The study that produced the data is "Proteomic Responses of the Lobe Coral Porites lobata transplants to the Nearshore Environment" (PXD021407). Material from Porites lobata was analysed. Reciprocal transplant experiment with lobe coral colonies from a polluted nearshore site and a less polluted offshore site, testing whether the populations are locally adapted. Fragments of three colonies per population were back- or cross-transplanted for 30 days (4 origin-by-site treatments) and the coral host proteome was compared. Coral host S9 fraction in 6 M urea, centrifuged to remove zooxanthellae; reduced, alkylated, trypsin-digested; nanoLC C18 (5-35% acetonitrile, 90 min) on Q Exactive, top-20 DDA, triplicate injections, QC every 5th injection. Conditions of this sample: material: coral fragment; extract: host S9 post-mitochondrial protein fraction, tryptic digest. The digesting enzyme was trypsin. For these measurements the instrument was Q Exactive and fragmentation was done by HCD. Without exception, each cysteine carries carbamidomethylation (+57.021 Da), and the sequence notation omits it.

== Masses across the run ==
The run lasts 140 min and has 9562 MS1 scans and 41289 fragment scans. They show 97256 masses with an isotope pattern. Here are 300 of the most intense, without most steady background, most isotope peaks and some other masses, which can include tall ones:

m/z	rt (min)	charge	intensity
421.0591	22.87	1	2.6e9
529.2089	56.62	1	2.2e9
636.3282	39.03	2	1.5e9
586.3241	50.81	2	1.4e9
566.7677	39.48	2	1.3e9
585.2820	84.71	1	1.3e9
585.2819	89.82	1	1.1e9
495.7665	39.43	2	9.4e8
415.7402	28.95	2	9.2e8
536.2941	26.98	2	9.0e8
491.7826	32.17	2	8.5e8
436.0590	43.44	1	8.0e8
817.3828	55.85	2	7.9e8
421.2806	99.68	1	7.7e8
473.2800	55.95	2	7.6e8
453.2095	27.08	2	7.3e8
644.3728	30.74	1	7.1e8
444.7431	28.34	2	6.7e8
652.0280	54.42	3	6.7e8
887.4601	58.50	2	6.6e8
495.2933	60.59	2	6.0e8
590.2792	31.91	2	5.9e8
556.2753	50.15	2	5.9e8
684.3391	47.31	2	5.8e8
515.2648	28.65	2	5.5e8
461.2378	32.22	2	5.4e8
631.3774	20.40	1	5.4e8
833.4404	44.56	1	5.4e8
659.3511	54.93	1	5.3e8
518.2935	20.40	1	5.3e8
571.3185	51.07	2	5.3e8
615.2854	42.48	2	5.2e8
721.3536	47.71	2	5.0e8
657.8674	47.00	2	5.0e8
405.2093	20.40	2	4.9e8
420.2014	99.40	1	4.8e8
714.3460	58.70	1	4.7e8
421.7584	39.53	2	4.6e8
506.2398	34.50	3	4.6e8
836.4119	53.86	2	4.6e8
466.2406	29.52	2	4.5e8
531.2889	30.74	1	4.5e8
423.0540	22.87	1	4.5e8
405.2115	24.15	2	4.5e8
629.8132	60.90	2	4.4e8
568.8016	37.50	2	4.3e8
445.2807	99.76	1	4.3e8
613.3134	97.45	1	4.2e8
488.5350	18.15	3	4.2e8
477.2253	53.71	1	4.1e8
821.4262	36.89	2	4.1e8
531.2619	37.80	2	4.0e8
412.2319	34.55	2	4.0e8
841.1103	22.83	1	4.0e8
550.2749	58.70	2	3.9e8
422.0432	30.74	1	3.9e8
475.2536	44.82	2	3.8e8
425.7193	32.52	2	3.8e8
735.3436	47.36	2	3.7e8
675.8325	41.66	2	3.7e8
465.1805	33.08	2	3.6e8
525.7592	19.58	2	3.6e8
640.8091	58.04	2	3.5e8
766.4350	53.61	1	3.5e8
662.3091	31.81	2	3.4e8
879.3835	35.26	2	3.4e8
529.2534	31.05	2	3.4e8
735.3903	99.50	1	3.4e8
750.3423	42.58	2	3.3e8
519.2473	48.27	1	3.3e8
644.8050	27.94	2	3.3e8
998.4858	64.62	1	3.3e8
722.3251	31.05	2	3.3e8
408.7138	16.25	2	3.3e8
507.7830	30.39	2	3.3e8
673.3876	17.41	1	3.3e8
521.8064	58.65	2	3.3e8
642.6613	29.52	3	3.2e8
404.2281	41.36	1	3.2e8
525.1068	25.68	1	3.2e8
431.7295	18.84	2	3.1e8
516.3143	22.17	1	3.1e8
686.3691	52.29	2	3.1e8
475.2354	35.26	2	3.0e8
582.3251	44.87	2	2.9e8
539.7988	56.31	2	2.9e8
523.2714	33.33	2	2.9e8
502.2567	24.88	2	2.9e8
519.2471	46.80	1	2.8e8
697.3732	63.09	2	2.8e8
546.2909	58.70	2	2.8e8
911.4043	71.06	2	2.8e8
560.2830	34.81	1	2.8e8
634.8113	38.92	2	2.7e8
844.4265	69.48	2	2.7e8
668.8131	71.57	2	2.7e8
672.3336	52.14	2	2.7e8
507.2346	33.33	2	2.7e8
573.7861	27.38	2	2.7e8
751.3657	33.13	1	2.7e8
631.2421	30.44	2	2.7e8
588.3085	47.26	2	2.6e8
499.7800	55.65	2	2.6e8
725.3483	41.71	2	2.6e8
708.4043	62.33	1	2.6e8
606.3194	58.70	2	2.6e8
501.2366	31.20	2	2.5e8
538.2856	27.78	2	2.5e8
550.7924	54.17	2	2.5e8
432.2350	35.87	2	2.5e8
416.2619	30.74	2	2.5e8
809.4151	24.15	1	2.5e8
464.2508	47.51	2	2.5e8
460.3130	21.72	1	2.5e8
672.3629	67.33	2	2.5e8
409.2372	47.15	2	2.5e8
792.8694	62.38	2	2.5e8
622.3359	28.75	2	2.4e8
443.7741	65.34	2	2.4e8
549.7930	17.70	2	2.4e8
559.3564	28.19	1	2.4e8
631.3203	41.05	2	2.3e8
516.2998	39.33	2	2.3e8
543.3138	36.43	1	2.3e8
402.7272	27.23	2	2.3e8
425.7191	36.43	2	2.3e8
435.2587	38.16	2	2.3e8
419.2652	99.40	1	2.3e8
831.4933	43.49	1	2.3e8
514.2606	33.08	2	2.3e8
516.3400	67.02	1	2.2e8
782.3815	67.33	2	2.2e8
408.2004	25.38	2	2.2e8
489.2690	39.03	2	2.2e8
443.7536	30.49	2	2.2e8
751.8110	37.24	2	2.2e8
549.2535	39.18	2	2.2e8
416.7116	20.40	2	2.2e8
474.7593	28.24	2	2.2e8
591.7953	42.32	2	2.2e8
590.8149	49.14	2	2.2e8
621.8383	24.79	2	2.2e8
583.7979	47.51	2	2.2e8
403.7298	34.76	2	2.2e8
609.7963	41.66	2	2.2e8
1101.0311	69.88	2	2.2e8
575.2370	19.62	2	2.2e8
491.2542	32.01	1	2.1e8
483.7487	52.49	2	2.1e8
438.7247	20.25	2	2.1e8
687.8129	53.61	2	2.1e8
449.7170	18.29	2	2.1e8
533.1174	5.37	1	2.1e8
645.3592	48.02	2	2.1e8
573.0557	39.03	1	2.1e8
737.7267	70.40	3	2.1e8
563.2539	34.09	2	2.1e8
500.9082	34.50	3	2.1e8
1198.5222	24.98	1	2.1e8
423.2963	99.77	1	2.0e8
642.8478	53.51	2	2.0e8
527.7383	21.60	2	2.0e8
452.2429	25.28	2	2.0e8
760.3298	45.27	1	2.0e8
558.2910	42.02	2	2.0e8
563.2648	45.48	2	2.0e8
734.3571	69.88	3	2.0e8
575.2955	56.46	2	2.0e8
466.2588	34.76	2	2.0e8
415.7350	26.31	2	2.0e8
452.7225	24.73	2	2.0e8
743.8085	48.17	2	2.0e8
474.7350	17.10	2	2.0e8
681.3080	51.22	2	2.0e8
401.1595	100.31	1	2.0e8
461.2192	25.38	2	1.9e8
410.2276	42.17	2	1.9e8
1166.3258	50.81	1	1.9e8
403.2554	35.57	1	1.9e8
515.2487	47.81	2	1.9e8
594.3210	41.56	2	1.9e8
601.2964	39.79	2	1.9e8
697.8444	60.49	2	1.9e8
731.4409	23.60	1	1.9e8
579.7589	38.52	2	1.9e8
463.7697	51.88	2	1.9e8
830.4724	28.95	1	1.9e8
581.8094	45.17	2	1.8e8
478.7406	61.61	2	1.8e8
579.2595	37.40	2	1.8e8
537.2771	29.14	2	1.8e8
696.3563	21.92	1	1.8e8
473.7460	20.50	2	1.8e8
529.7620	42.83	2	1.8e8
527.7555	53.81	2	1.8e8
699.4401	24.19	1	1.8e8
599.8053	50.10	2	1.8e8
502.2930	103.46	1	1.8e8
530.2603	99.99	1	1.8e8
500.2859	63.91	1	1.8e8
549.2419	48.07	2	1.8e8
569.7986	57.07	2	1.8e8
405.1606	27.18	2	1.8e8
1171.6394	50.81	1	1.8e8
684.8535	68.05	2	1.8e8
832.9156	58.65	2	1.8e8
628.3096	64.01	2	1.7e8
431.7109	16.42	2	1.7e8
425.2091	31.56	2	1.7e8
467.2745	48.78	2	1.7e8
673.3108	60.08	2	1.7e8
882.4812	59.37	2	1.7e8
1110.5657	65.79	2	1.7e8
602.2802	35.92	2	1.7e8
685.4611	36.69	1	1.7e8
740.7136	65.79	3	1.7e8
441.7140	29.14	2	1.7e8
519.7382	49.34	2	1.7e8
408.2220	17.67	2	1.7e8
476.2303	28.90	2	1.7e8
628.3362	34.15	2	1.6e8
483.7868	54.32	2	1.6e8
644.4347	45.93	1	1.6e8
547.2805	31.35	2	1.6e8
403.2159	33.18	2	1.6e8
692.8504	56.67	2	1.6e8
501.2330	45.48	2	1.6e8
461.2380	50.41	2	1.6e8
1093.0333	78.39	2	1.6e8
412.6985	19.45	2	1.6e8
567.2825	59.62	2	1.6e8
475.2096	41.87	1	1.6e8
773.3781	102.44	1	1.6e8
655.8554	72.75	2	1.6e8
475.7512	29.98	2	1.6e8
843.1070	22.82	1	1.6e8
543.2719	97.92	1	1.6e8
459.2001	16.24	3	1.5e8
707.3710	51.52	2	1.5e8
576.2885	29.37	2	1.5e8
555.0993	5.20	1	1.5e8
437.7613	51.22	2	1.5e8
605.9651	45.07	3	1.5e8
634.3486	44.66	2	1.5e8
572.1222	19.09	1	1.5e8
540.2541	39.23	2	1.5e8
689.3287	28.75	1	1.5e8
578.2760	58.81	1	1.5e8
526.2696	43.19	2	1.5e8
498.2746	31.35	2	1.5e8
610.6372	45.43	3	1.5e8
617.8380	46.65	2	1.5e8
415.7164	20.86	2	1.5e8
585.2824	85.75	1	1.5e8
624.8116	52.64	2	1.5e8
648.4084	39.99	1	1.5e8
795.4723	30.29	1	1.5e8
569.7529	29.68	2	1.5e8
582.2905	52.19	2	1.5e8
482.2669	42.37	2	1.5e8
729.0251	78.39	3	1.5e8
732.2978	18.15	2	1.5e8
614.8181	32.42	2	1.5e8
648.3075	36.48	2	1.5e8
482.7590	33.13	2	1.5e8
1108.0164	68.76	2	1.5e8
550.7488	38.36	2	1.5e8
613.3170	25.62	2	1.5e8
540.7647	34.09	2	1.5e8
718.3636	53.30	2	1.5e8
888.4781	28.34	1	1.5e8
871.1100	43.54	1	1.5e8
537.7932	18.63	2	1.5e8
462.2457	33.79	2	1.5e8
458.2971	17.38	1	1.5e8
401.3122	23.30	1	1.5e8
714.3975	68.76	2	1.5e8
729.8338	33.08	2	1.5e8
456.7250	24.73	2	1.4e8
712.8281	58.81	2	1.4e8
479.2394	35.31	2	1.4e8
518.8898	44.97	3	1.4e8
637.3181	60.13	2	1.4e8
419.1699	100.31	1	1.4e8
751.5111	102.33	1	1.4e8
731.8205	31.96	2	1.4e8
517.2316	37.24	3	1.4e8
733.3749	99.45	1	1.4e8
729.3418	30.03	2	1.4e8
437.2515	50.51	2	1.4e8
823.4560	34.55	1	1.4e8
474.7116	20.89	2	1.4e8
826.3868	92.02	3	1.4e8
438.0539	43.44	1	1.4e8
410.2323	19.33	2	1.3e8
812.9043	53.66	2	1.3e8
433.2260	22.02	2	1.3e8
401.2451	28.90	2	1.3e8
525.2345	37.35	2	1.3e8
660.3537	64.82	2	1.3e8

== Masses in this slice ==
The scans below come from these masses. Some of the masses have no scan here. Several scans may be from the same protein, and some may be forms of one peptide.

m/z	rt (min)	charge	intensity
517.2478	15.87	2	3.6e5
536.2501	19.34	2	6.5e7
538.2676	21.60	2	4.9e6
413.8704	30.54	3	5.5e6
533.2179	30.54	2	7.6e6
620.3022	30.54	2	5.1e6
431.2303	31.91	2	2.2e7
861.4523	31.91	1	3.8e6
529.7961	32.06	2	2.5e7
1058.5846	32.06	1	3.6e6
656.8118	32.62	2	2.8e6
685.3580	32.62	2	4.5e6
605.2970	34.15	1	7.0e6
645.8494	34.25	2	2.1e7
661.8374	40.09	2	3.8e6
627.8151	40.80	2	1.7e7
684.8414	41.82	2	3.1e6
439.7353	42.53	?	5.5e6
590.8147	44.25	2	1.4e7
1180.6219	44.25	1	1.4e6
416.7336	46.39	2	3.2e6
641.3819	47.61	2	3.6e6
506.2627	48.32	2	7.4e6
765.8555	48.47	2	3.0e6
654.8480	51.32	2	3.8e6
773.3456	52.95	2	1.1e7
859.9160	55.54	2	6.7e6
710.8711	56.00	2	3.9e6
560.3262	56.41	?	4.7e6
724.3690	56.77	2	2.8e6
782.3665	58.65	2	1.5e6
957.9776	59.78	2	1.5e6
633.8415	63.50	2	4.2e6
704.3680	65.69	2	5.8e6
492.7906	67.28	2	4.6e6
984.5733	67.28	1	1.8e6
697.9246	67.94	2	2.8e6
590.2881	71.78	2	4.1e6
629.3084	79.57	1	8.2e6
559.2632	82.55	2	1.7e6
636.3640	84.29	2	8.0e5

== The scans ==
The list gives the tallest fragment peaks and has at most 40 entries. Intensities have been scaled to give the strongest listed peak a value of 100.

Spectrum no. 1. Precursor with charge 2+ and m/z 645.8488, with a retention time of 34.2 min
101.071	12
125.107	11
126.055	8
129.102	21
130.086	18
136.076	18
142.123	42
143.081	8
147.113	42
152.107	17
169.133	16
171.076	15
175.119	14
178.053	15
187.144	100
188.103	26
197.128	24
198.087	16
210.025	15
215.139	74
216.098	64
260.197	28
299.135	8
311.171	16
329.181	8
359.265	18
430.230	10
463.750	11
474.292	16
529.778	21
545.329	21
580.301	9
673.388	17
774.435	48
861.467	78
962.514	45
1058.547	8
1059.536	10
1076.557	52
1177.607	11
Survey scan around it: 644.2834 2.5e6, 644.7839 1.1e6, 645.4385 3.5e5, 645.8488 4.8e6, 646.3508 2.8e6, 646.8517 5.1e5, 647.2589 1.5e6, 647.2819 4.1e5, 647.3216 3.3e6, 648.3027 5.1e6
First choice: LTNTSTQADVLK
Conf.: high
Fragment assignments: 101.071 (immonium Q), 129.102 (y1-H2O), 130.086 (y1-NH3), 147.113 (y1), 187.144 (a2), 188.103 (int TN-CO), 197.128 (b2-H2O), 198.087 (int TN-H2O), 215.139 (b2), 216.098 (int TN), 260.197 (y2), 311.171 (b3-H2O), 329.181 (b3), 359.265 (y3), 430.230 (b4), 474.292 (y4), 529.778 (y10-H2O++), 545.329 (y5), 580.301 (y11-H2O++), 673.388 (y6), 774.435 (y7), 861.467 (y8), 962.514 (y9), 1058.547 (y10-H2O), 1059.536 (y10-NH3), 1076.557 (y10), 1177.607 (y11)

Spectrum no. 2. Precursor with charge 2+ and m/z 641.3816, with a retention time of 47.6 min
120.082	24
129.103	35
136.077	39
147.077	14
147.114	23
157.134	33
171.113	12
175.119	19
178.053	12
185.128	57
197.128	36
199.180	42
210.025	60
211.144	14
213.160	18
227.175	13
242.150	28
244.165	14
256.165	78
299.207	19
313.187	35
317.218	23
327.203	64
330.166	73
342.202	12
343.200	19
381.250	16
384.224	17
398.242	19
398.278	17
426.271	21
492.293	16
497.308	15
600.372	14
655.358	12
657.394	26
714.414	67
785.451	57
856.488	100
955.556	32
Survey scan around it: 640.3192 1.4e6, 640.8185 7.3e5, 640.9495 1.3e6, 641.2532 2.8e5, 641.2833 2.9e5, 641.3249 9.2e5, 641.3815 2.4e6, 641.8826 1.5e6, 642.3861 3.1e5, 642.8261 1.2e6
First choice: ALAAVAAGGPSVGIK
Conf.: high
Fragment assignments: 129.103 (y1-H2O), 147.114 (y1), 157.134 (a2), 171.113 (int AV), 185.128 (b2), 242.150 (int AAV), 256.165 (b3), 299.207 (y3-H2O), 313.187 (int AAVA), 317.218 (y3), 327.203 (b4), 384.224 (y9-H2O++), 398.278 (y4-H2O), 426.271 (b5), 497.308 (b6), 600.372 (y6), 657.394 (y7), 714.414 (y8), 785.451 (y9), 856.488 (y10), 955.556 (y11)

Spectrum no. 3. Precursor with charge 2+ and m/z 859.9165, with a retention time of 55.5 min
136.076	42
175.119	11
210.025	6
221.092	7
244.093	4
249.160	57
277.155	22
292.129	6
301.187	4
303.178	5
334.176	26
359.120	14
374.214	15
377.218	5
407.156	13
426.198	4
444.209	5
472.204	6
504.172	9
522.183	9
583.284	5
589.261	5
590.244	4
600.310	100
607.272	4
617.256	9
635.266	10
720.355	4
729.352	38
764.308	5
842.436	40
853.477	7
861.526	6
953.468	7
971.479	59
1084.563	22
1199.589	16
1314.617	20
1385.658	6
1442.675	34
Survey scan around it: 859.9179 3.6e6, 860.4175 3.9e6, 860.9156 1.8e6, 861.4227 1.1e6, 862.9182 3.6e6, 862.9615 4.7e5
First choice: IYGADDIELQ[+0.9840]PEAQR
Conf.: high
Fragment assignments: 136.076 (immonium Y), 175.119 (y1), 221.092 (int YG), 244.093 (int GAD), 249.160 (a2), 277.155 (b2), 292.129 (int YGA), 303.178 (y2), 334.176 (b3), 359.120 (int GADD), 374.214 (y3), 407.156 (int YGAD), 426.198 (int PEAQ), 583.284 (y5-NH3), 600.310 (y5), 607.272 (a6), 617.256 (b6-H2O), 635.266 (b6), 729.352 (y6), 842.436 (y7), 953.468 (y8-H2O), 971.479 (y8), 1084.563 (y9), 1199.589 (y10), 1314.617 (y11), 1385.658 (y12), 1442.675 (y13)

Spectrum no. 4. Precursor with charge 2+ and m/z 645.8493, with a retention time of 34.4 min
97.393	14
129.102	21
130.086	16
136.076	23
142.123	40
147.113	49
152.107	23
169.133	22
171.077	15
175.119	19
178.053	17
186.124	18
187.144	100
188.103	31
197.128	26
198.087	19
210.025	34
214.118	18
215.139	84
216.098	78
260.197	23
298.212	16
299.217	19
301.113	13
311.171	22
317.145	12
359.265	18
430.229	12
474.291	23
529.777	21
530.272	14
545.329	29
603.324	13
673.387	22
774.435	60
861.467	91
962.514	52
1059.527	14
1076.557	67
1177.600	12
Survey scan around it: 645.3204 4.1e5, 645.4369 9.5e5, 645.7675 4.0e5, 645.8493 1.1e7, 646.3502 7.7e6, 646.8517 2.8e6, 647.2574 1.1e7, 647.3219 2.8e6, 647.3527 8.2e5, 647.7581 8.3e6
Same precursor as scan 1 and at about the same time. Recurring here: that scan's y4, y5, y6, y7, y8, y9, y10 and y11.
First choice: LTNTSTQADVLK
Conf.: high
Fragment assignments: 129.102 (y1-H2O), 130.086 (y1-NH3), 147.113 (y1), 187.144 (a2), 188.103 (int TN-CO), 197.128 (b2-H2O), 198.087 (int TN-H2O), 215.139 (b2), 216.098 (int TN), 260.197 (y2), 311.171 (b3-H2O), 317.145 (int TNT), 359.265 (y3), 430.229 (b4), 474.291 (y4), 529.777 (y10-H2O++), 530.272 (y10-NH3++), 545.329 (y5), 673.387 (y6), 774.435 (y7), 861.467 (y8), 962.514 (y9), 1059.527 (y10-NH3), 1076.557 (y10), 1177.600 (y11)

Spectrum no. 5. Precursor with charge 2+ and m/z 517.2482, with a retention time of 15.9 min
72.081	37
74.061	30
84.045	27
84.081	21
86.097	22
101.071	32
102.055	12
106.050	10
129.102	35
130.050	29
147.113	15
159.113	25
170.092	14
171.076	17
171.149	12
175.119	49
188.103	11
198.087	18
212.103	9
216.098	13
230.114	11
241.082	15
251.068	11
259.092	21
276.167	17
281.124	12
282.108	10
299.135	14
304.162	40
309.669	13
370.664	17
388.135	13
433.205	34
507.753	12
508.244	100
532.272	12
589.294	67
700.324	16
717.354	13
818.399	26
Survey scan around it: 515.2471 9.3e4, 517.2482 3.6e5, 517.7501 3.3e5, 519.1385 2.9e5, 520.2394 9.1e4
First choice: QSTQGVEER
Conf.: high
Fragment assignments: 72.081 (immonium V), 74.061 (immonium T), 84.045 (immonium E-H2O), 101.071 (a1), 102.055 (immonium E), 175.119 (y1), 188.103 (a2), 198.087 (b2-H2O), 212.103 (int TQ-H2O), 216.098 (b2), 230.114 (int TQ), 241.082 (int EE-H2O), 259.092 (int EE), 299.135 (b3-H2O), 304.162 (y2), 433.205 (y3), 508.244 (precursor-H2O++), 532.272 (y4), 589.294 (y5), 700.324 (y6-NH3), 717.354 (y6), 818.399 (y7)

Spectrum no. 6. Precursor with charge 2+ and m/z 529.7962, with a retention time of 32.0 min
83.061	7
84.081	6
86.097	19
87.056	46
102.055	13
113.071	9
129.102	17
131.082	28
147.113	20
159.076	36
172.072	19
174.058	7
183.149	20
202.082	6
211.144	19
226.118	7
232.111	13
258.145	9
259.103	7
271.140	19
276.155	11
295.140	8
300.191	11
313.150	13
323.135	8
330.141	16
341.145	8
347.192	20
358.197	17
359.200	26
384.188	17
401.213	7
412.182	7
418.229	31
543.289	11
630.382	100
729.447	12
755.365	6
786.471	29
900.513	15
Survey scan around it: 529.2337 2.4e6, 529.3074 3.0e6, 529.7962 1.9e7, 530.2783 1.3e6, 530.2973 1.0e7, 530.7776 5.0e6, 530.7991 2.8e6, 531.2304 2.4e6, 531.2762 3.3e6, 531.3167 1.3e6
First choice: ASNGVVLAAEK
Conf.: high
Fragment assignments: 84.081 (immonium K-NH3), 86.097 (immonium L/I), 87.056 (immonium N), 102.055 (immonium E), 129.102 (y1-H2O), 131.082 (a2), 147.113 (y1), 159.076 (b2), 172.072 (int NG), 202.082 (int SN), 258.145 (y2-H2O), 259.103 (int SNG), 271.140 (int NGV), 276.155 (y2), 330.141 (b4), 347.192 (y3), 412.182 (b5-NH3), 418.229 (y4), 630.382 (y6), 729.447 (y7), 786.471 (y8), 900.513 (y9)

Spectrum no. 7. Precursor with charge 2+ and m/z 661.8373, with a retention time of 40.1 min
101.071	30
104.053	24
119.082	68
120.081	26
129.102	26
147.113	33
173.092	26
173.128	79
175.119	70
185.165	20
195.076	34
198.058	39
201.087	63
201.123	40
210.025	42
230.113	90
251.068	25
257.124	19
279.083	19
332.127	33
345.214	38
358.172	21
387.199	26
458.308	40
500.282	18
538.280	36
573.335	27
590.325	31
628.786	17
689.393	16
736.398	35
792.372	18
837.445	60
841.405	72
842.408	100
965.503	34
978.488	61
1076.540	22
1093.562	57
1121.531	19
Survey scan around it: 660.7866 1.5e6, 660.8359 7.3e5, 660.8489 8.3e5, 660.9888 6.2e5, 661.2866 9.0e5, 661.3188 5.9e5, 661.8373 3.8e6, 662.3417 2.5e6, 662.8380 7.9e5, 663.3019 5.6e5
First choice: TQQQTYDIAVR
Conf.: high
Fragment assignments: 101.071 (immonium Q), 175.119 (y1), 230.113 (b2), 358.172 (b3), 458.308 (y4), 538.280 (y9-H2O++), 573.335 (y5), 736.398 (y6), 837.445 (y7), 965.503 (y8), 1076.540 (y9-NH3), 1093.562 (y9)
Further peaks fit a co-eluting peptide: AEMM[+15.9949]PDELPDR (2+, m/z 660.28): 201.087 (b2), 332.127 (b3), 387.199 (y3), 500.282 (y4), 841.405 (y7)

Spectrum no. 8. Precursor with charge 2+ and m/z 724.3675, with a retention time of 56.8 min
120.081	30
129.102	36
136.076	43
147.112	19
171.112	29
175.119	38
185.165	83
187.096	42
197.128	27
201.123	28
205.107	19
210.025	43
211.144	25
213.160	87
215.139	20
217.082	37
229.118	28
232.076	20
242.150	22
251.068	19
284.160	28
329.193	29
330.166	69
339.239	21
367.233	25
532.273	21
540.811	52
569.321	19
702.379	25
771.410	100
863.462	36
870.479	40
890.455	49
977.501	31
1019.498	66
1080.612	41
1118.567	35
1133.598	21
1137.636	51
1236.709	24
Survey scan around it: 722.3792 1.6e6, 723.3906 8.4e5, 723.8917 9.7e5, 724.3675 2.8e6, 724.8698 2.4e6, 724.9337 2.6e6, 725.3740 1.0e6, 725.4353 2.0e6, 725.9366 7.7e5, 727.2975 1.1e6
First choice: TDIVESTGILEDR
Conf.: high
Fragment assignments: 175.119 (y1), 217.082 (b2), 330.166 (b3), 532.273 (y4), 702.379 (y6), 890.455 (y8), 1019.498 (y9), 1118.567 (y10)

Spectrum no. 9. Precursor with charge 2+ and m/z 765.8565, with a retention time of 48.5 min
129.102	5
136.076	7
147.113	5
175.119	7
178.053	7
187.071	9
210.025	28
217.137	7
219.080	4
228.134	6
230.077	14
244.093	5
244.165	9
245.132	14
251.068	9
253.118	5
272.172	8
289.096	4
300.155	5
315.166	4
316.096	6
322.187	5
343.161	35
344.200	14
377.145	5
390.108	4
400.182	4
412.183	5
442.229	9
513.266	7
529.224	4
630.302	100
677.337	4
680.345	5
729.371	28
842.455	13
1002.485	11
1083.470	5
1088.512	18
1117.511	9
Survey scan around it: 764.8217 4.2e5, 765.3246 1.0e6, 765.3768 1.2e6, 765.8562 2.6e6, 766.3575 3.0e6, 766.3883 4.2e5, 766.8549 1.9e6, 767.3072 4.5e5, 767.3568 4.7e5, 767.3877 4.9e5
First choice: GELNDCIVPCTPR
Conf.: high
Fragment assignments: 175.119 (y1), 187.071 (b2), 228.134 (int LN), 230.077 (int ND), 272.172 (y2), 300.155 (b3), 343.161 (int LND), 390.108 (int NDC), 529.224 (b5), 630.302 (y5), 729.371 (y6), 842.455 (y7), 1002.485 (y8), 1117.511 (y9)

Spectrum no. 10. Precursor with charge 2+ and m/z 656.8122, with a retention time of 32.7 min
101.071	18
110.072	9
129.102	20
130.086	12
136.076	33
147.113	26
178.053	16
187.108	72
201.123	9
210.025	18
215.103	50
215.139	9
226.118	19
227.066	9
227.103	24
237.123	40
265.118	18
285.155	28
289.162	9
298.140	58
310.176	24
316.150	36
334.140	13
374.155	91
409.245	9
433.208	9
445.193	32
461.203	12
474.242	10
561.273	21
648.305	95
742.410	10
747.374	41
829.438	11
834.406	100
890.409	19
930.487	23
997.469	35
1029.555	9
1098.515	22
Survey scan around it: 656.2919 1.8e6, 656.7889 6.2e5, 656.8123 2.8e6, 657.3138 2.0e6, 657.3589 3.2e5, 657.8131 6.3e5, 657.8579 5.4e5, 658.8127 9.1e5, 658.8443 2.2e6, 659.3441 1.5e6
First choice: DVTYSVSSNAGGR
Conf.: high
Fragment assignments: 136.076 (immonium Y), 187.108 (a2), 201.123 (int VT), 215.103 (b2), 237.123 (int TY-CO), 265.118 (int TY), 289.162 (y3), 298.140 (b3-H2O), 316.150 (b3), 461.203 (b4-H2O), 474.242 (y5), 561.273 (y6), 648.305 (y7), 747.374 (y8), 834.406 (y9), 997.469 (y10), 1098.515 (y11)
Further peaks fit a co-eluting peptide: VGQVTSGGPSPSLK (2+, m/z 657.36): 147.113 (y1), 285.155 (b3), 742.410 (y8), 829.438 (y9), 930.487 (y10), 1029.555 (y11)

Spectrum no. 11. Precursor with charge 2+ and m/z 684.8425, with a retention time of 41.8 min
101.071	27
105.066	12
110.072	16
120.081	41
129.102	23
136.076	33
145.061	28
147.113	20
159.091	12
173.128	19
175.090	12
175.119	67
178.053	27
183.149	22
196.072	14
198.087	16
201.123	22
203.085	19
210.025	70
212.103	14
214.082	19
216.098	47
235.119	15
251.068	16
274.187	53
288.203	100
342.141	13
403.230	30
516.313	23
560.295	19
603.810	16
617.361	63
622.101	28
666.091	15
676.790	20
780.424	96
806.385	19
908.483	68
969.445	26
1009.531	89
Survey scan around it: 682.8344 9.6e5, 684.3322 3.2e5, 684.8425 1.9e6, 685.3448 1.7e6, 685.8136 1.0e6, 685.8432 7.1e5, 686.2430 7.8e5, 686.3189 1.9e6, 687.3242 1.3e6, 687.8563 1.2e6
First choice: GSSQTQYTLEVR
Conf.: high
Fragment assignments: 101.071 (immonium Q), 136.076 (immonium Y), 145.061 (b2), 175.119 (y1), 198.087 (int SQ-H2O), 214.082 (b3-H2O), 216.098 (int SQ), 274.187 (y2), 342.141 (b4-H2O), 403.230 (y3), 516.313 (y4), 560.295 (y9-H2O++), 603.810 (y10-H2O++), 617.361 (y5), 780.424 (y6), 908.483 (y7), 1009.531 (y8)

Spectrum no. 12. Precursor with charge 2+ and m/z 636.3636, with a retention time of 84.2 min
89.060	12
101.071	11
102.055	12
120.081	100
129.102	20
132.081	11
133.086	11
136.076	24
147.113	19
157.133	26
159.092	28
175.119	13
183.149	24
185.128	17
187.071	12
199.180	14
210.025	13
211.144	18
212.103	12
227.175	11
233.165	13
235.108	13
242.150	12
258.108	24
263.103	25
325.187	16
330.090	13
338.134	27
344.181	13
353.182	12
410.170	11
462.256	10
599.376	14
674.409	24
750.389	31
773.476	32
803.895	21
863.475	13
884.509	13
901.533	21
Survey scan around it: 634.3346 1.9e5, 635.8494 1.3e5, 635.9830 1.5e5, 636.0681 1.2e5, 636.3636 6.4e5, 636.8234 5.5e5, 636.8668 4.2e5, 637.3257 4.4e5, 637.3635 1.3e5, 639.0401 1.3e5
First choice: EGALQVIVDSLK
Conf.: high
Fragment assignments: 101.071 (immonium Q), 102.055 (a1), 129.102 (y1-H2O), 147.113 (y1), 187.071 (b2), 242.150 (int GAL), 258.108 (b3), 353.182 (b4-H2O), 462.256 (y4), 674.409 (y6), 773.476 (y7), 884.509 (y8-NH3), 901.533 (y8)

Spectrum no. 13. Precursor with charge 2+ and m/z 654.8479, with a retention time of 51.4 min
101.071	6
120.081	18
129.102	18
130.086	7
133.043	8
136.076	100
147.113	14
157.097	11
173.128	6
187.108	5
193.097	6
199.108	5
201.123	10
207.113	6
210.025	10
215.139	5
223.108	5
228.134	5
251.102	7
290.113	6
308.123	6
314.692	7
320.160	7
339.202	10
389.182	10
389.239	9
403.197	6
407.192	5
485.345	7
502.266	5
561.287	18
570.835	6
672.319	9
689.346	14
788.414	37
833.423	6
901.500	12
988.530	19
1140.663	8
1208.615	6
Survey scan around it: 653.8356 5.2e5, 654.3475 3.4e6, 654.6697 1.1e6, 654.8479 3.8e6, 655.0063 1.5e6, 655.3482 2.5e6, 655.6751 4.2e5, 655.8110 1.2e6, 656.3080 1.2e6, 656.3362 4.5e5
First choice: VGYSIVQGDLEK isolated at M+1
Conf.: high
Fragment assignments: 101.071 (immonium Q), 129.102 (a2), 130.086 (y1-NH3), 136.076 (immonium Y), 147.113 (y1), 157.097 (b2), 173.128 (int SI-CO), 201.123 (int SI), 223.108 (int YS-CO), 228.134 (int VQ), 251.102 (int YS), 290.113 (int GYS-H2O), 308.123 (int GYS), 320.160 (b3), 389.182 (b4-H2O), 389.239 (y3), 407.192 (b4), 502.266 (b5-H2O), 561.287 (y5), 672.319 (y6-NH3), 689.346 (y6), 788.414 (y7), 901.500 (y8), 988.530 (y9), 1208.615 (y11)

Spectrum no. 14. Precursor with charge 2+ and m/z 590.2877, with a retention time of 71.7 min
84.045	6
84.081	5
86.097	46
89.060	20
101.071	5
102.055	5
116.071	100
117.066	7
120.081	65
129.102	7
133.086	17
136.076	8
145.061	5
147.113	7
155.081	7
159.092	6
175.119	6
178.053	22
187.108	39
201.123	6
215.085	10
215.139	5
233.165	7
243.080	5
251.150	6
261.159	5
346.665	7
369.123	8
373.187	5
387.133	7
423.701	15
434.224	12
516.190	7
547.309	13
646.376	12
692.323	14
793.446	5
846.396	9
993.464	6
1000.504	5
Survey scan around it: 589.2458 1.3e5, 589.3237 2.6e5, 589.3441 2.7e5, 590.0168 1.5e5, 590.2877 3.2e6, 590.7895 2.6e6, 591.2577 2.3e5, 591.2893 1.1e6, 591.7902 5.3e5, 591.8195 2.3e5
First choice: LHFFM[+15.9949]PGFAP
Conf.: high
Fragment assignments: 86.097 (immonium L/I), 116.071 (y1), 120.081 (immonium F), 155.081 (int PG), 187.108 (y2), 251.150 (b2), 346.665 (b5++), 373.187 (y4-H2O), 423.701 (b7++), 692.323 (b5), 846.396 (b7), 993.464 (b8), 1000.504 (b9-CH4SO)

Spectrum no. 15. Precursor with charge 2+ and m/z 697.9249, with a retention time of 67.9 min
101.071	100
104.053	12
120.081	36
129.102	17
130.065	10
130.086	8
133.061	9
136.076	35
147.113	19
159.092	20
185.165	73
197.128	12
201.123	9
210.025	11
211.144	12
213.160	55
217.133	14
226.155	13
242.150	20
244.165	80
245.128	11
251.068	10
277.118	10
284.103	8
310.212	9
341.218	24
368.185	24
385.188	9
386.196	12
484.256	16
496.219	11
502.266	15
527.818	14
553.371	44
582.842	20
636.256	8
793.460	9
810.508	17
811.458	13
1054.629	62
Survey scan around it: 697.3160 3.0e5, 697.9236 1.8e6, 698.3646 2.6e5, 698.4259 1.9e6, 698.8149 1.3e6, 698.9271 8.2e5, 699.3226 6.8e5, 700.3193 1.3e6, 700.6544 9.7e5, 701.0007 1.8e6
First choice: VLQPFGTVPVIPK
Conf.: high
Fragment assignments: 101.071 (immonium Q), 120.081 (immonium F), 129.102 (y1-H2O), 130.086 (y1-NH3), 147.113 (y1), 185.165 (a2), 197.128 (int VP), 201.123 (int TV), 211.144 (int IP), 213.160 (b2), 217.133 (int PF-CO), 226.155 (y2-H2O), 242.150 (int LQ), 244.165 (y2), 245.128 (int PF), 310.212 (int PVI), 341.218 (b3), 502.266 (int PFGTV), 527.818 (y10++), 553.371 (y5), 582.842 (y11-H2O++), 810.508 (y8), 1054.629 (y10)

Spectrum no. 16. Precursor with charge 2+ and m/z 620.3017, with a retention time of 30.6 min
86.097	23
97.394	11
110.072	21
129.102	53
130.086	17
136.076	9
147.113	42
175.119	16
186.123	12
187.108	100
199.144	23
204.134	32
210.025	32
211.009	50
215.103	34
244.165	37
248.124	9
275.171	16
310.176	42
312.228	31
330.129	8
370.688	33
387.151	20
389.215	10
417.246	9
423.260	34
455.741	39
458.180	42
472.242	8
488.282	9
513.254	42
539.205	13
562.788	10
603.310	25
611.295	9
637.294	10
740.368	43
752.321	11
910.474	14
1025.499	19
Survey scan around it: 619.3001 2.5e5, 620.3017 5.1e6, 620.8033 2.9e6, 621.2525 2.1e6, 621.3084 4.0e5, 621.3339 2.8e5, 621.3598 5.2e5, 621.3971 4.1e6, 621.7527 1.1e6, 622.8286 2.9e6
First choice: DVDGLHDVNAGK
Conf.: high
Fragment assignments: 86.097 (immonium L/I), 110.072 (immonium H), 129.102 (y1-H2O), 130.086 (y1-NH3), 147.113 (y1), 186.123 (y2-H2O), 187.108 (a2), 204.134 (y2), 215.103 (b2), 275.171 (y3), 330.129 (b3), 370.688 (y7++), 387.151 (b4), 389.215 (y4), 455.741 (y9++), 488.282 (y5), 513.254 (y10++), 562.788 (y11++), 603.310 (y6), 611.295 (precursor-H2O++), 637.294 (b6), 740.368 (y7), 752.321 (b7), 910.474 (y9), 1025.499 (y10)

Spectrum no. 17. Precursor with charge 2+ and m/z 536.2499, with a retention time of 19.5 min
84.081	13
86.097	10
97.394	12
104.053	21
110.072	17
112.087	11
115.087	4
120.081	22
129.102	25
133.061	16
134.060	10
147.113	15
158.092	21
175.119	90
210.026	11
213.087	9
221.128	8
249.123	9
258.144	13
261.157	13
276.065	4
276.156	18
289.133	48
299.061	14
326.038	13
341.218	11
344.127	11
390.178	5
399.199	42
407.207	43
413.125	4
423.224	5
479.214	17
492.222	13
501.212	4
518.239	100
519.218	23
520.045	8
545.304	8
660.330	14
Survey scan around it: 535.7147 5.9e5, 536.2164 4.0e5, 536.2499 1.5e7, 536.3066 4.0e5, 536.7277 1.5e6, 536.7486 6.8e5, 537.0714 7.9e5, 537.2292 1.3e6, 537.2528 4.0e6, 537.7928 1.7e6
First choice: unidentified

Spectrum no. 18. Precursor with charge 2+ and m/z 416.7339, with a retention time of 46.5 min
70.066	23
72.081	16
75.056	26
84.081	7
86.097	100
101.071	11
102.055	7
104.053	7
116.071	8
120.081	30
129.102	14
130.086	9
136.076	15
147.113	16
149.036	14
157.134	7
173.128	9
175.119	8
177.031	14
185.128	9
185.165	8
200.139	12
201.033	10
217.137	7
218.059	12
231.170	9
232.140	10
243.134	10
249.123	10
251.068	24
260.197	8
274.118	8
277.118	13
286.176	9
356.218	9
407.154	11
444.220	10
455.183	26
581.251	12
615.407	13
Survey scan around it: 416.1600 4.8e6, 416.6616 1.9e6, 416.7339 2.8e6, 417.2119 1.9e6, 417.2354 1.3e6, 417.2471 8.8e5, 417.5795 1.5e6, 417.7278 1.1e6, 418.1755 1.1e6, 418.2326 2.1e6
First choice: not identified

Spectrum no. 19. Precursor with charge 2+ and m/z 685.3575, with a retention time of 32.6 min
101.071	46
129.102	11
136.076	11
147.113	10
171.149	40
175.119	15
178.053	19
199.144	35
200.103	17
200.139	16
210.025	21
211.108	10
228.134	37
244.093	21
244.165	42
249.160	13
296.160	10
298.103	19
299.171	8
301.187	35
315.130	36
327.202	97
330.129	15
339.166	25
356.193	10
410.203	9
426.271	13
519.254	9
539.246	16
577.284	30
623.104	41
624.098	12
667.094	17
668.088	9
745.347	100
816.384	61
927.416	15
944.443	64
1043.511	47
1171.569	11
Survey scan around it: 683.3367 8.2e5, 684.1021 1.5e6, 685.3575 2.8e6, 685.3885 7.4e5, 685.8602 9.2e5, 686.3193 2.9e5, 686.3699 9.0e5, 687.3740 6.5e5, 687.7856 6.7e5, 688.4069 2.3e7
First choice: VVQVQAPEASGER
Conf.: high
Fragment assignments: 101.071 (immonium Q), 171.149 (a2), 175.119 (y1), 199.144 (b2), 200.103 (int QA), 200.139 (int VQ-CO), 228.134 (int VQ), 299.171 (int VQA), 327.202 (b3), 356.193 (int QVQ), 426.271 (b4), 519.254 (y5), 577.284 (y11-H2O++), 745.347 (y7), 816.384 (y8), 927.416 (y9-NH3), 944.443 (y9), 1043.511 (y10), 1171.569 (y11)

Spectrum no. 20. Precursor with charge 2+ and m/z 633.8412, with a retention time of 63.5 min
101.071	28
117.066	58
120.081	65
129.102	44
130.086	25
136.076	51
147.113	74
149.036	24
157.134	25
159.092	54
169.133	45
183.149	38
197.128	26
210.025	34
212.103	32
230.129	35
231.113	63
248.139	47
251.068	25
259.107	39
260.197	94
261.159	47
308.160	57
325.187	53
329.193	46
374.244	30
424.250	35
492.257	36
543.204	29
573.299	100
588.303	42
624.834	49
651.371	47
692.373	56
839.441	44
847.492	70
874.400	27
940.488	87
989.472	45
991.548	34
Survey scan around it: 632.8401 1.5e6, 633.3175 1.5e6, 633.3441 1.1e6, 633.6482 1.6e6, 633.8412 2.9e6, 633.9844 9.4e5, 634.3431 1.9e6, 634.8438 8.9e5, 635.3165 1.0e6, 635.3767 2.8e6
First choice: QFGSPVYLDIK
Conf.: high
Fragment assignments: 101.071 (a1), 120.081 (immonium F), 129.102 (y1-H2O), 130.086 (y1-NH3), 136.076 (immonium Y), 147.113 (y1), 248.139 (a2), 259.107 (b2-NH3), 260.197 (y2), 424.250 (y7++), 588.303 (int PVYLD), 624.834 (precursor-H2O++), 651.371 (y5), 847.492 (y7), 989.472 (b9-H2O), 991.548 (y9)

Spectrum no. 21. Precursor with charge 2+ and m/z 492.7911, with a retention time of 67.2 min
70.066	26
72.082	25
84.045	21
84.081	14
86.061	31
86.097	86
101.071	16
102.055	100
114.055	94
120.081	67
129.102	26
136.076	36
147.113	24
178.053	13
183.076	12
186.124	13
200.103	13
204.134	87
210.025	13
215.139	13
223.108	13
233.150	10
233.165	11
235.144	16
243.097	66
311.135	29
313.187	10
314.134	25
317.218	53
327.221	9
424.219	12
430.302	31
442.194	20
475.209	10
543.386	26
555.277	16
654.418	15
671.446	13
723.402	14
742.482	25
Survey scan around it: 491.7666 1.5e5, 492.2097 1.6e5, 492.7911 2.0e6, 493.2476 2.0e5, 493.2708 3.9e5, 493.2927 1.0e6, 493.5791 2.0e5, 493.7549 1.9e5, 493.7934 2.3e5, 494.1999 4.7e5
First choice: [+42.0106]-AEAQLLLGK
Conf.: high
Fragment assignments: 84.045 (immonium E-H2O), 84.081 (immonium K-NH3), 86.061 (a1), 86.097 (immonium L/I), 101.071 (immonium Q), 102.055 (immonium E), 114.055 (b1), 129.102 (y1-H2O), 147.113 (y1), 186.124 (y2-H2O), 200.103 (int AQ), 204.134 (y2), 243.097 (b2), 313.187 (int AQL), 314.134 (b3), 317.218 (y3), 430.302 (y4), 442.194 (b4), 543.386 (y5), 555.277 (b5), 654.418 (y6-NH3), 671.446 (y6), 742.482 (y7)

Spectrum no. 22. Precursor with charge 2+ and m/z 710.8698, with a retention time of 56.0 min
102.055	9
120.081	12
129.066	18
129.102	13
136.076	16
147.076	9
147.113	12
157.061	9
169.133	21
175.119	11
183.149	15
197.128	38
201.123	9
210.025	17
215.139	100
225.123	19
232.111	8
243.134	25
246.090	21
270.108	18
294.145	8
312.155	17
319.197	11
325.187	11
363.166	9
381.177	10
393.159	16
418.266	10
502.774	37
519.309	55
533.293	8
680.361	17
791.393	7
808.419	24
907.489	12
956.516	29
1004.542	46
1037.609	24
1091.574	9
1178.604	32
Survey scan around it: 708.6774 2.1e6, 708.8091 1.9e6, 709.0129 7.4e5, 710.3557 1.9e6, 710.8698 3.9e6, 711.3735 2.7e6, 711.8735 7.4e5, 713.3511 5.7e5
First choice: EISSPVQFDVTAK
Conf.: high
Fragment assignments: 102.055 (a1), 120.081 (immonium F), 129.102 (y1-H2O), 147.113 (y1), 169.133 (int PV-CO), 197.128 (int PV), 201.123 (y2-NH3), 215.139 (a2), 225.123 (b2-H2O), 243.134 (b2), 312.155 (b3-H2O), 319.197 (y3), 325.187 (int PVQ), 418.266 (y4), 502.774 (y9++), 533.293 (y5), 680.361 (y6), 791.393 (y7-NH3), 808.419 (y7), 907.489 (y8), 1004.542 (y9), 1091.574 (y10), 1178.604 (y11)

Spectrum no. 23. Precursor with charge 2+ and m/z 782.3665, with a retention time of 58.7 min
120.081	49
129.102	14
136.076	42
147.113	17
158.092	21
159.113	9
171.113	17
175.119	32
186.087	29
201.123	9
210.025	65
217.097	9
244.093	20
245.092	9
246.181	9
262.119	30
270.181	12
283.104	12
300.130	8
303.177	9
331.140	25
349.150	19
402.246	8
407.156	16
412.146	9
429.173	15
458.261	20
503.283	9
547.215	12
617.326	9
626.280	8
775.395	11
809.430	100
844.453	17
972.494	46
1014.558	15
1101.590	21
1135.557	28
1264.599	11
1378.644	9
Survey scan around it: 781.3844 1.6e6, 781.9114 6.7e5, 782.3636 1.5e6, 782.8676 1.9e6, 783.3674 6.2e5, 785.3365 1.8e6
First choice: NANEYYPYFVQR
Conf.: high
Fragment assignments: 120.081 (immonium F), 136.076 (immonium Y), 158.092 (a2), 175.119 (y1), 186.087 (b2), 244.093 (int NE), 283.104 (b3-NH3), 300.130 (b3), 303.177 (y2), 402.246 (y3), 407.156 (int NEY), 412.146 (b4-NH3), 429.173 (b4), 809.430 (y6), 972.494 (y7), 1135.557 (y8), 1264.599 (y9), 1378.644 (y10)

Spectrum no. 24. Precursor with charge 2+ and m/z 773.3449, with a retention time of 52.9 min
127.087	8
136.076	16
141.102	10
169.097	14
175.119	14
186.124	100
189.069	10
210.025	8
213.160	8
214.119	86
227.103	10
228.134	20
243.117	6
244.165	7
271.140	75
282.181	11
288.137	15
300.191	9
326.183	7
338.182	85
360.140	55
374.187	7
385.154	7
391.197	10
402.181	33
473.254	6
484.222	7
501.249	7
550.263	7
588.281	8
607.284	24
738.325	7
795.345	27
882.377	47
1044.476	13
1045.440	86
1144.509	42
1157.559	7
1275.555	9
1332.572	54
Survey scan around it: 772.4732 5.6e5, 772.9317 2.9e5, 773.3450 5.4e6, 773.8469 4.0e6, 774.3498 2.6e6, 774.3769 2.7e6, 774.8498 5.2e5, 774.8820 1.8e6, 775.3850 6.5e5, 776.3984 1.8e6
First choice: NVGMVYSGMGPDYR
Conf.: high
Fragment assignments: 136.076 (immonium Y), 175.119 (y1), 186.124 (a2), 189.069 (int GM), 214.119 (b2), 271.140 (b3), 288.137 (int VGM), 338.182 (y2), 374.187 (a4), 385.154 (b4-NH3), 402.181 (b4), 473.254 (a5), 484.222 (b5-NH3), 501.249 (b5), 550.263 (y4), 607.284 (y5), 738.325 (y6), 795.345 (y7), 882.377 (y8), 1045.440 (y9), 1144.509 (y10), 1275.555 (y11), 1332.572 (y12)

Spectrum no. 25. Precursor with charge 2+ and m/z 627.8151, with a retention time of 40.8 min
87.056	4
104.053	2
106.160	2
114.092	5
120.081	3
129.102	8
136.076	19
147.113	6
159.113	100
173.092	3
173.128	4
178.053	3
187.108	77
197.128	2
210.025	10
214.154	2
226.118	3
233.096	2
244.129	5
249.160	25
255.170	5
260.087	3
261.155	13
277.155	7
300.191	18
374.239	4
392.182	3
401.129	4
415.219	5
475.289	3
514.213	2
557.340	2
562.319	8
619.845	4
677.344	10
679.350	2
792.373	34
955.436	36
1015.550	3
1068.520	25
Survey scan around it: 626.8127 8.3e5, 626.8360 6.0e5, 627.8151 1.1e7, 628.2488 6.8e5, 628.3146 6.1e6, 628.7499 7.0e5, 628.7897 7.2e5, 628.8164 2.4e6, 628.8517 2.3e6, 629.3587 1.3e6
First choice: SVLYDDSTINK
Conf.: high
Fragment assignments: 87.056 (immonium N), 129.102 (y1-H2O), 136.076 (immonium Y), 147.113 (y1), 159.113 (a2), 187.108 (b2), 244.129 (y2-NH3), 249.160 (int LY-CO), 261.155 (y2), 277.155 (int LY), 300.191 (b3), 374.239 (y3), 392.182 (int LYD), 475.289 (y4), 562.319 (y5), 677.344 (y6), 792.373 (y7), 955.436 (y8), 1068.520 (y9)

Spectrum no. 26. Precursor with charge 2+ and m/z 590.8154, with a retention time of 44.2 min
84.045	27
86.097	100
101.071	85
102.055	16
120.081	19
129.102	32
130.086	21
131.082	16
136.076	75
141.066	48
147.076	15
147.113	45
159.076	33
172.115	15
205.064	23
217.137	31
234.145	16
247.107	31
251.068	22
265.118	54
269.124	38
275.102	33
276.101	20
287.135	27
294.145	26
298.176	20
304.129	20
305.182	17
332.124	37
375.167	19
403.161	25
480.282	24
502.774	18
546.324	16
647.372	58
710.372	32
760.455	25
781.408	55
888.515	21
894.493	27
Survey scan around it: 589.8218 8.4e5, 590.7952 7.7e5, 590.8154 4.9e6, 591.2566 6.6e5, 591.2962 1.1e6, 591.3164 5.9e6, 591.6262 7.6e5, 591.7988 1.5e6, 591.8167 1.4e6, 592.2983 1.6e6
First choice: GTQLATEYGIK
Conf.: high
Fragment assignments: 84.045 (immonium E-H2O), 86.097 (immonium L/I), 101.071 (immonium Q), 102.055 (immonium E), 129.102 (y1-H2O), 130.086 (y1-NH3), 131.082 (a2), 136.076 (immonium Y), 141.066 (b2-H2O), 147.113 (y1), 159.076 (b2), 269.124 (b3-H2O), 287.135 (b3), 480.282 (y4), 502.774 (y9-H2O++), 710.372 (y6), 781.408 (y7), 894.493 (y8)

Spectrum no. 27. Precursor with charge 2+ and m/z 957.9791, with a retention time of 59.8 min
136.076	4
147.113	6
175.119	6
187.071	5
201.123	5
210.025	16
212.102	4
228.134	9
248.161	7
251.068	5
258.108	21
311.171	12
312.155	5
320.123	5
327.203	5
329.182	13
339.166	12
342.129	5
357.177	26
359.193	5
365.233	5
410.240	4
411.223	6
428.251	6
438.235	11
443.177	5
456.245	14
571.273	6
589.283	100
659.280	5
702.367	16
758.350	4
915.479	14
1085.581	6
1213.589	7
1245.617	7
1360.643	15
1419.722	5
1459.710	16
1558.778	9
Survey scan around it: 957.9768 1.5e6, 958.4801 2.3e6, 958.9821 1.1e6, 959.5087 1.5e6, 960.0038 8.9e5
First choice: EGAVVVDCGINVIPDETK
Conf.: high
Fragment assignments: 147.113 (y1), 187.071 (b2), 228.134 (int IN), 248.161 (y2), 258.108 (b3), 327.203 (int INV), 329.182 (a4), 339.166 (b4-H2O), 342.129 (int PDE), 357.177 (b4), 359.193 (y3-H2O), 428.251 (a5), 438.235 (b5-H2O), 443.177 (int PDET), 456.245 (b5), 571.273 (y5-H2O), 589.283 (y5), 702.367 (y6), 915.479 (y8), 1085.581 (y10), 1213.589 (b12), 1245.617 (y11), 1360.643 (y12), 1459.710 (y13), 1558.778 (y14)

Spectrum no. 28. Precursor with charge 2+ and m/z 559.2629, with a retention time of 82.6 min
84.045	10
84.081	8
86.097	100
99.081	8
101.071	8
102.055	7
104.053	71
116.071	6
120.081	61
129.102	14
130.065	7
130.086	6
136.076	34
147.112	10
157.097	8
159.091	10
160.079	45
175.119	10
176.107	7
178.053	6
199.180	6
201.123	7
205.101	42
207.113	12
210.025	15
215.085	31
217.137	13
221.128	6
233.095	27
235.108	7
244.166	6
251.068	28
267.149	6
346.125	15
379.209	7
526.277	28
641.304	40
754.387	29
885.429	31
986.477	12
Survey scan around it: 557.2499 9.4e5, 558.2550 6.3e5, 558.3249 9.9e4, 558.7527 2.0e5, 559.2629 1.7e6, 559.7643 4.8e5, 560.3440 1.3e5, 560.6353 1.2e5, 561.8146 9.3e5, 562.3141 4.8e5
First choice: MTMLDFFGR
Conf.: high
Fragment assignments: 86.097 (immonium L/I), 104.053 (immonium M), 120.081 (immonium F), 175.119 (y1), 205.101 (a2), 215.085 (b2-H2O), 233.095 (b2), 346.125 (b3-H2O), 379.209 (y3), 526.277 (y4), 641.304 (y5), 754.387 (y6), 885.429 (y7), 986.477 (y8)

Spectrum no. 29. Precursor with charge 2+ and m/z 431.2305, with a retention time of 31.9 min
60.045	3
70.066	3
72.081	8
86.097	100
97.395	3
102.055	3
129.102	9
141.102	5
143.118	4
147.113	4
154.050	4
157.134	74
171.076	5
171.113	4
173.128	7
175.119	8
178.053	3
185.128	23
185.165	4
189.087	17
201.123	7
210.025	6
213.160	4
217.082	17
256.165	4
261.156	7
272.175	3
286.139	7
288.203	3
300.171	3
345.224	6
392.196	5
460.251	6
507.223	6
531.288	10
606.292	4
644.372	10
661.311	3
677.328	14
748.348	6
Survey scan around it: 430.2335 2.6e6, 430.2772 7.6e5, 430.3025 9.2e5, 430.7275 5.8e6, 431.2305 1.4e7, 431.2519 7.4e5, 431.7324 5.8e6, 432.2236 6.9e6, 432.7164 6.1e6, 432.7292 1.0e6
First choice: AIAVDMNK
Conf.: fairly high
Fragment assignments: 72.081 (immonium V), 86.097 (immonium L/I), 129.102 (y1-H2O), 143.118 (int AV-CO), 147.113 (y1), 157.134 (a2), 171.113 (int AV), 185.128 (b2), 256.165 (b3), 261.156 (y2), 286.139 (int AVD), 392.196 (y3), 507.223 (y4), 606.292 (y5), 677.328 (y6)

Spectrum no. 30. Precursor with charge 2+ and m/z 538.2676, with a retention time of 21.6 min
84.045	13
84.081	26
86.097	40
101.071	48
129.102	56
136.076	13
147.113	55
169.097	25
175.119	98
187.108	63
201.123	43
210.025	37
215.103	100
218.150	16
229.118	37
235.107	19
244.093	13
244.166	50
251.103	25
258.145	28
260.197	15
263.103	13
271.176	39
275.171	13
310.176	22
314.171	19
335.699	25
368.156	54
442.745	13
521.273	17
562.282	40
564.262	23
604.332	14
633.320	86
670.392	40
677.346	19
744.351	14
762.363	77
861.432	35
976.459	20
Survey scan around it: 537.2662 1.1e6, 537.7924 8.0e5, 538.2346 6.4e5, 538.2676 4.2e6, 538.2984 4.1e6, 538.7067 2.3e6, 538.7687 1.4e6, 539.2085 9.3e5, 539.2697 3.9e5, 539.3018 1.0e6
First choice: VDVEASSGSPK
Conf.: high
Fragment assignments: 84.045 (immonium E-H2O), 84.081 (immonium K-NH3), 129.102 (y1-H2O), 147.113 (y1), 187.108 (a2), 215.103 (b2), 244.166 (y2), 314.171 (b3), 562.282 (y6), 633.320 (y7), 744.351 (y8-H2O), 762.363 (y8), 861.432 (y9), 976.459 (y10)

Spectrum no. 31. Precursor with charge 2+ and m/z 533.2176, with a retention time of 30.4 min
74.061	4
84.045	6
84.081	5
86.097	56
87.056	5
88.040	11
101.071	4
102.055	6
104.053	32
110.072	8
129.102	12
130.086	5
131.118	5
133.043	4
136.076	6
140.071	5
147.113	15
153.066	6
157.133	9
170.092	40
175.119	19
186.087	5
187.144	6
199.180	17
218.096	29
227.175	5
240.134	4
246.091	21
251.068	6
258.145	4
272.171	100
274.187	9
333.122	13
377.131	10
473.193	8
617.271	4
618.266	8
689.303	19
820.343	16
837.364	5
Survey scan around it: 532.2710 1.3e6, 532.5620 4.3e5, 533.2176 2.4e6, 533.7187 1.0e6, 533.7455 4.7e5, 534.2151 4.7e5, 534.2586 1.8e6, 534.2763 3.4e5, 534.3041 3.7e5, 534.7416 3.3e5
First choice: NMMAACDPR
Conf.: medium
Fragment assignments: 87.056 (a1), 88.040 (immonium D), 104.053 (immonium M), 133.043 (immonium C(cam)), 175.119 (y1), 218.096 (a2), 246.091 (b2), 272.171 (y2), 377.131 (b3), 618.266 (y5), 689.303 (y6), 820.343 (y7)

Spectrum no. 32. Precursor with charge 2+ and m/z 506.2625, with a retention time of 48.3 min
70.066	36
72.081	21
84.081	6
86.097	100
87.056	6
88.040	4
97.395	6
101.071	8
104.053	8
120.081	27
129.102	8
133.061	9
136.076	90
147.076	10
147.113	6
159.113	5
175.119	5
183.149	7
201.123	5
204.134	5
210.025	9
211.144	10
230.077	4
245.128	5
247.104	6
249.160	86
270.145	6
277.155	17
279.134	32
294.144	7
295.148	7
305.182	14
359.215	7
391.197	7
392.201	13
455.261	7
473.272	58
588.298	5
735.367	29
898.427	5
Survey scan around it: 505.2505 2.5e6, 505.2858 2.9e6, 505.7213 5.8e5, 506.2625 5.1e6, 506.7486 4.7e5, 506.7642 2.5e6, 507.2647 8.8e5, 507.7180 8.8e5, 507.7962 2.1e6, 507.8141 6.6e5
First choice: LYFDPATGK
Conf.: high
Fragment assignments: 70.066 (immonium P), 84.081 (immonium K-NH3), 86.097 (immonium L/I), 88.040 (immonium D), 120.081 (immonium F), 129.102 (y1-H2O), 136.076 (immonium Y), 147.113 (y1), 204.134 (y2), 249.160 (a2), 270.145 (int PAT), 277.155 (b2), 305.182 (y3), 455.261 (y5-H2O), 473.272 (y5), 588.298 (y6), 735.367 (y7), 898.427 (y8)

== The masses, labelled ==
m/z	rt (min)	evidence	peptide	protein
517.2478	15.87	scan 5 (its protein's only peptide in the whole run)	QSTQGVEER	G protein alpha subunit (A0ABN8NPA9) (rests on one peptide)
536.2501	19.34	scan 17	unknown	-
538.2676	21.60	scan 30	VDVEASSGSPK	Uncharacterized protein (A0ABN8PAS7)
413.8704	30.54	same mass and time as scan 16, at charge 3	DVDGLHDVNAGK	C-1-tetrahydrofolate synthase, cytoplasmic (A0ABN8QP83)
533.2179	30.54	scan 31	NMMAACDPR (uncertain)	Tubulin beta chain (A0ABN8REF9), if the peptide is right
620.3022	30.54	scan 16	DVDGLHDVNAGK	C-1-tetrahydrofolate synthase, cytoplasmic (A0ABN8QP83)
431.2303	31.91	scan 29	AIAVDMNK	Uncharacterized protein (A0ABN8NMR6)
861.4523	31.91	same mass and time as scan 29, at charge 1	AIAVDMNK	Uncharacterized protein (A0ABN8NMR6)
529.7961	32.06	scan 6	ASNGVVLAAEK	Proteasome subunit alpha type (A0ABN8PNP7)
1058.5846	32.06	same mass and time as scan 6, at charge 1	ASNGVVLAAEK	Proteasome subunit alpha type (A0ABN8PNP7)
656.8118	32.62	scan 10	DVTYSVSSNAGGR	Uncharacterized protein (A0ABN8PAS7)
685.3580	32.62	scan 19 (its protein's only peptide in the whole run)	VVQVQAPEASGER	BHLH domain-containing protein (A0ABN8R4F9) (rests on one peptide)
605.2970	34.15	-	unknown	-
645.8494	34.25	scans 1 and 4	LTNTSTQADVLK	C-1-tetrahydrofolate synthase, cytoplasmic (A0ABN8QP83)
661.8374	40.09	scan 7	TQQQTYDIAVR	Uncharacterized protein (A0ABN8PAS7)
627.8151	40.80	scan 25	SVLYDDSTINK	Proteasome subunit alpha type (A0ABN8PNP7)
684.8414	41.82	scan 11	GSSQTQYTLEVR	Uncharacterized protein (A0ABN8PAS7)
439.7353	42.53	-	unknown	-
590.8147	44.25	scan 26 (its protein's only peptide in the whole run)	GTQLATEYGIK	Ras-related protein Rab-8A (A0ABN8PG34) (rests on one peptide)
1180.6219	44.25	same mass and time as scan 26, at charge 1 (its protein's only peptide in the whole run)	GTQLATEYGIK	Ras-related protein Rab-8A (A0ABN8PG34) (rests on one peptide)
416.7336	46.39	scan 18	unknown	-
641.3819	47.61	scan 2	ALAAVAAGGPSVGIK	Proteasome subunit alpha type (A0ABN8PNP7)
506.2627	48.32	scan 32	LYFDPATGK	Uncharacterized protein (A0ABN8NMR6)
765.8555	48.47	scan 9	GELNDCIVPCTPR	C-1-tetrahydrofolate synthase, cytoplasmic (A0ABN8QP83)
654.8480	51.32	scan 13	VGYSIVQGDLEK isolated at M+1	Uncharacterized protein (A0ABN8PAS7)
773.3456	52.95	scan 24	NVGMVYSGMGPDYR	Proteasome subunit alpha type (A0ABN8PNP7)
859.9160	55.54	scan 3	IYGADDIELQ[+0.9840]PEAQR	C-1-tetrahydrofolate synthase, cytoplasmic (A0ABN8QP83)
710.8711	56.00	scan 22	EISSPVQFDVTAK	Uncharacterized protein (A0ABN8PAS7)
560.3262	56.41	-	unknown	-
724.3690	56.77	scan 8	TDIVESTGILEDR	Uncharacterized protein (A0ABN8PAS7)
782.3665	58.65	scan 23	NANEYYPYFVQR	Uncharacterized protein (A0ABN8PAS7)
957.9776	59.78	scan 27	EGAVVVDCGINVIPDETK	C-1-tetrahydrofolate synthase, cytoplasmic (A0ABN8QP83)
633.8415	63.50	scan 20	QFGSPVYLDIK	Uncharacterized protein (A0ABN8PAS7)
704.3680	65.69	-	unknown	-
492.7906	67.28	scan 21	[+42.0106]-AEAQLLLGK	C-1-tetrahydrofolate synthase, cytoplasmic (A0ABN8QP83)
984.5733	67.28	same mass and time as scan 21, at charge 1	[+42.0106]-AEAQLLLGK	C-1-tetrahydrofolate synthase, cytoplasmic (A0ABN8QP83)
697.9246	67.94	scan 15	VLQPFGTVPVIPK	HYR domain-containing protein (A0ABN8MWD4)
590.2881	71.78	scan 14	LHFFM[+15.9949]PGFAP	Tubulin beta chain (A0ABN8REF9)
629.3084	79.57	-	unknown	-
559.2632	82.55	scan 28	MTMLDFFGR	Uncharacterized protein (A0ABN8PAS7)
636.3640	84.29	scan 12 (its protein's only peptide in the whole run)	EGALQVIVDSLK	2-hydroxyacyl-CoA lyase 2 (A0ABN8QZQ7) (rests on one peptide)

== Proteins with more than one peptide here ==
- Scans 1, 3, 4, 9, 16, 21 and 27: 6 peptides of C-1-tetrahydrofolate synthase, cytoplasmic (PLOB_00007383, A0ABN8QP83). These scans cover residues 2-10, 72-83, 123-134, 138-150, 229-246 and 833-847 of its 935 residues.
- Scans 2, 6, 24 and 25: 4 peptides of Proteasome subunit alpha type (PLOB_00044550, A0ABN8PNP7). These scans cover residues 24-49, 53-63 and 70-83 of its 234 residues.
- Scans 7, 8, 10, 11, 13, 20, 22, 23, 28 and 30: 10 peptides of Uncharacterized protein (PLOB_00040345, A0ABN8PAS7). These scans cover residues 701-713, 739-749, 1157-1167, 1662-1674, 1793-1801, 1845-1857, 1874-1884, 1924-1935, 1985-1996 and 2162-2173 of its 4509 residues.
- Scans 29 and 32: 2 peptides of Uncharacterized protein (PLOB_00023659, A0ABN8NMR6). These scans cover residues 10-18 and 29-36 of its 128 residues.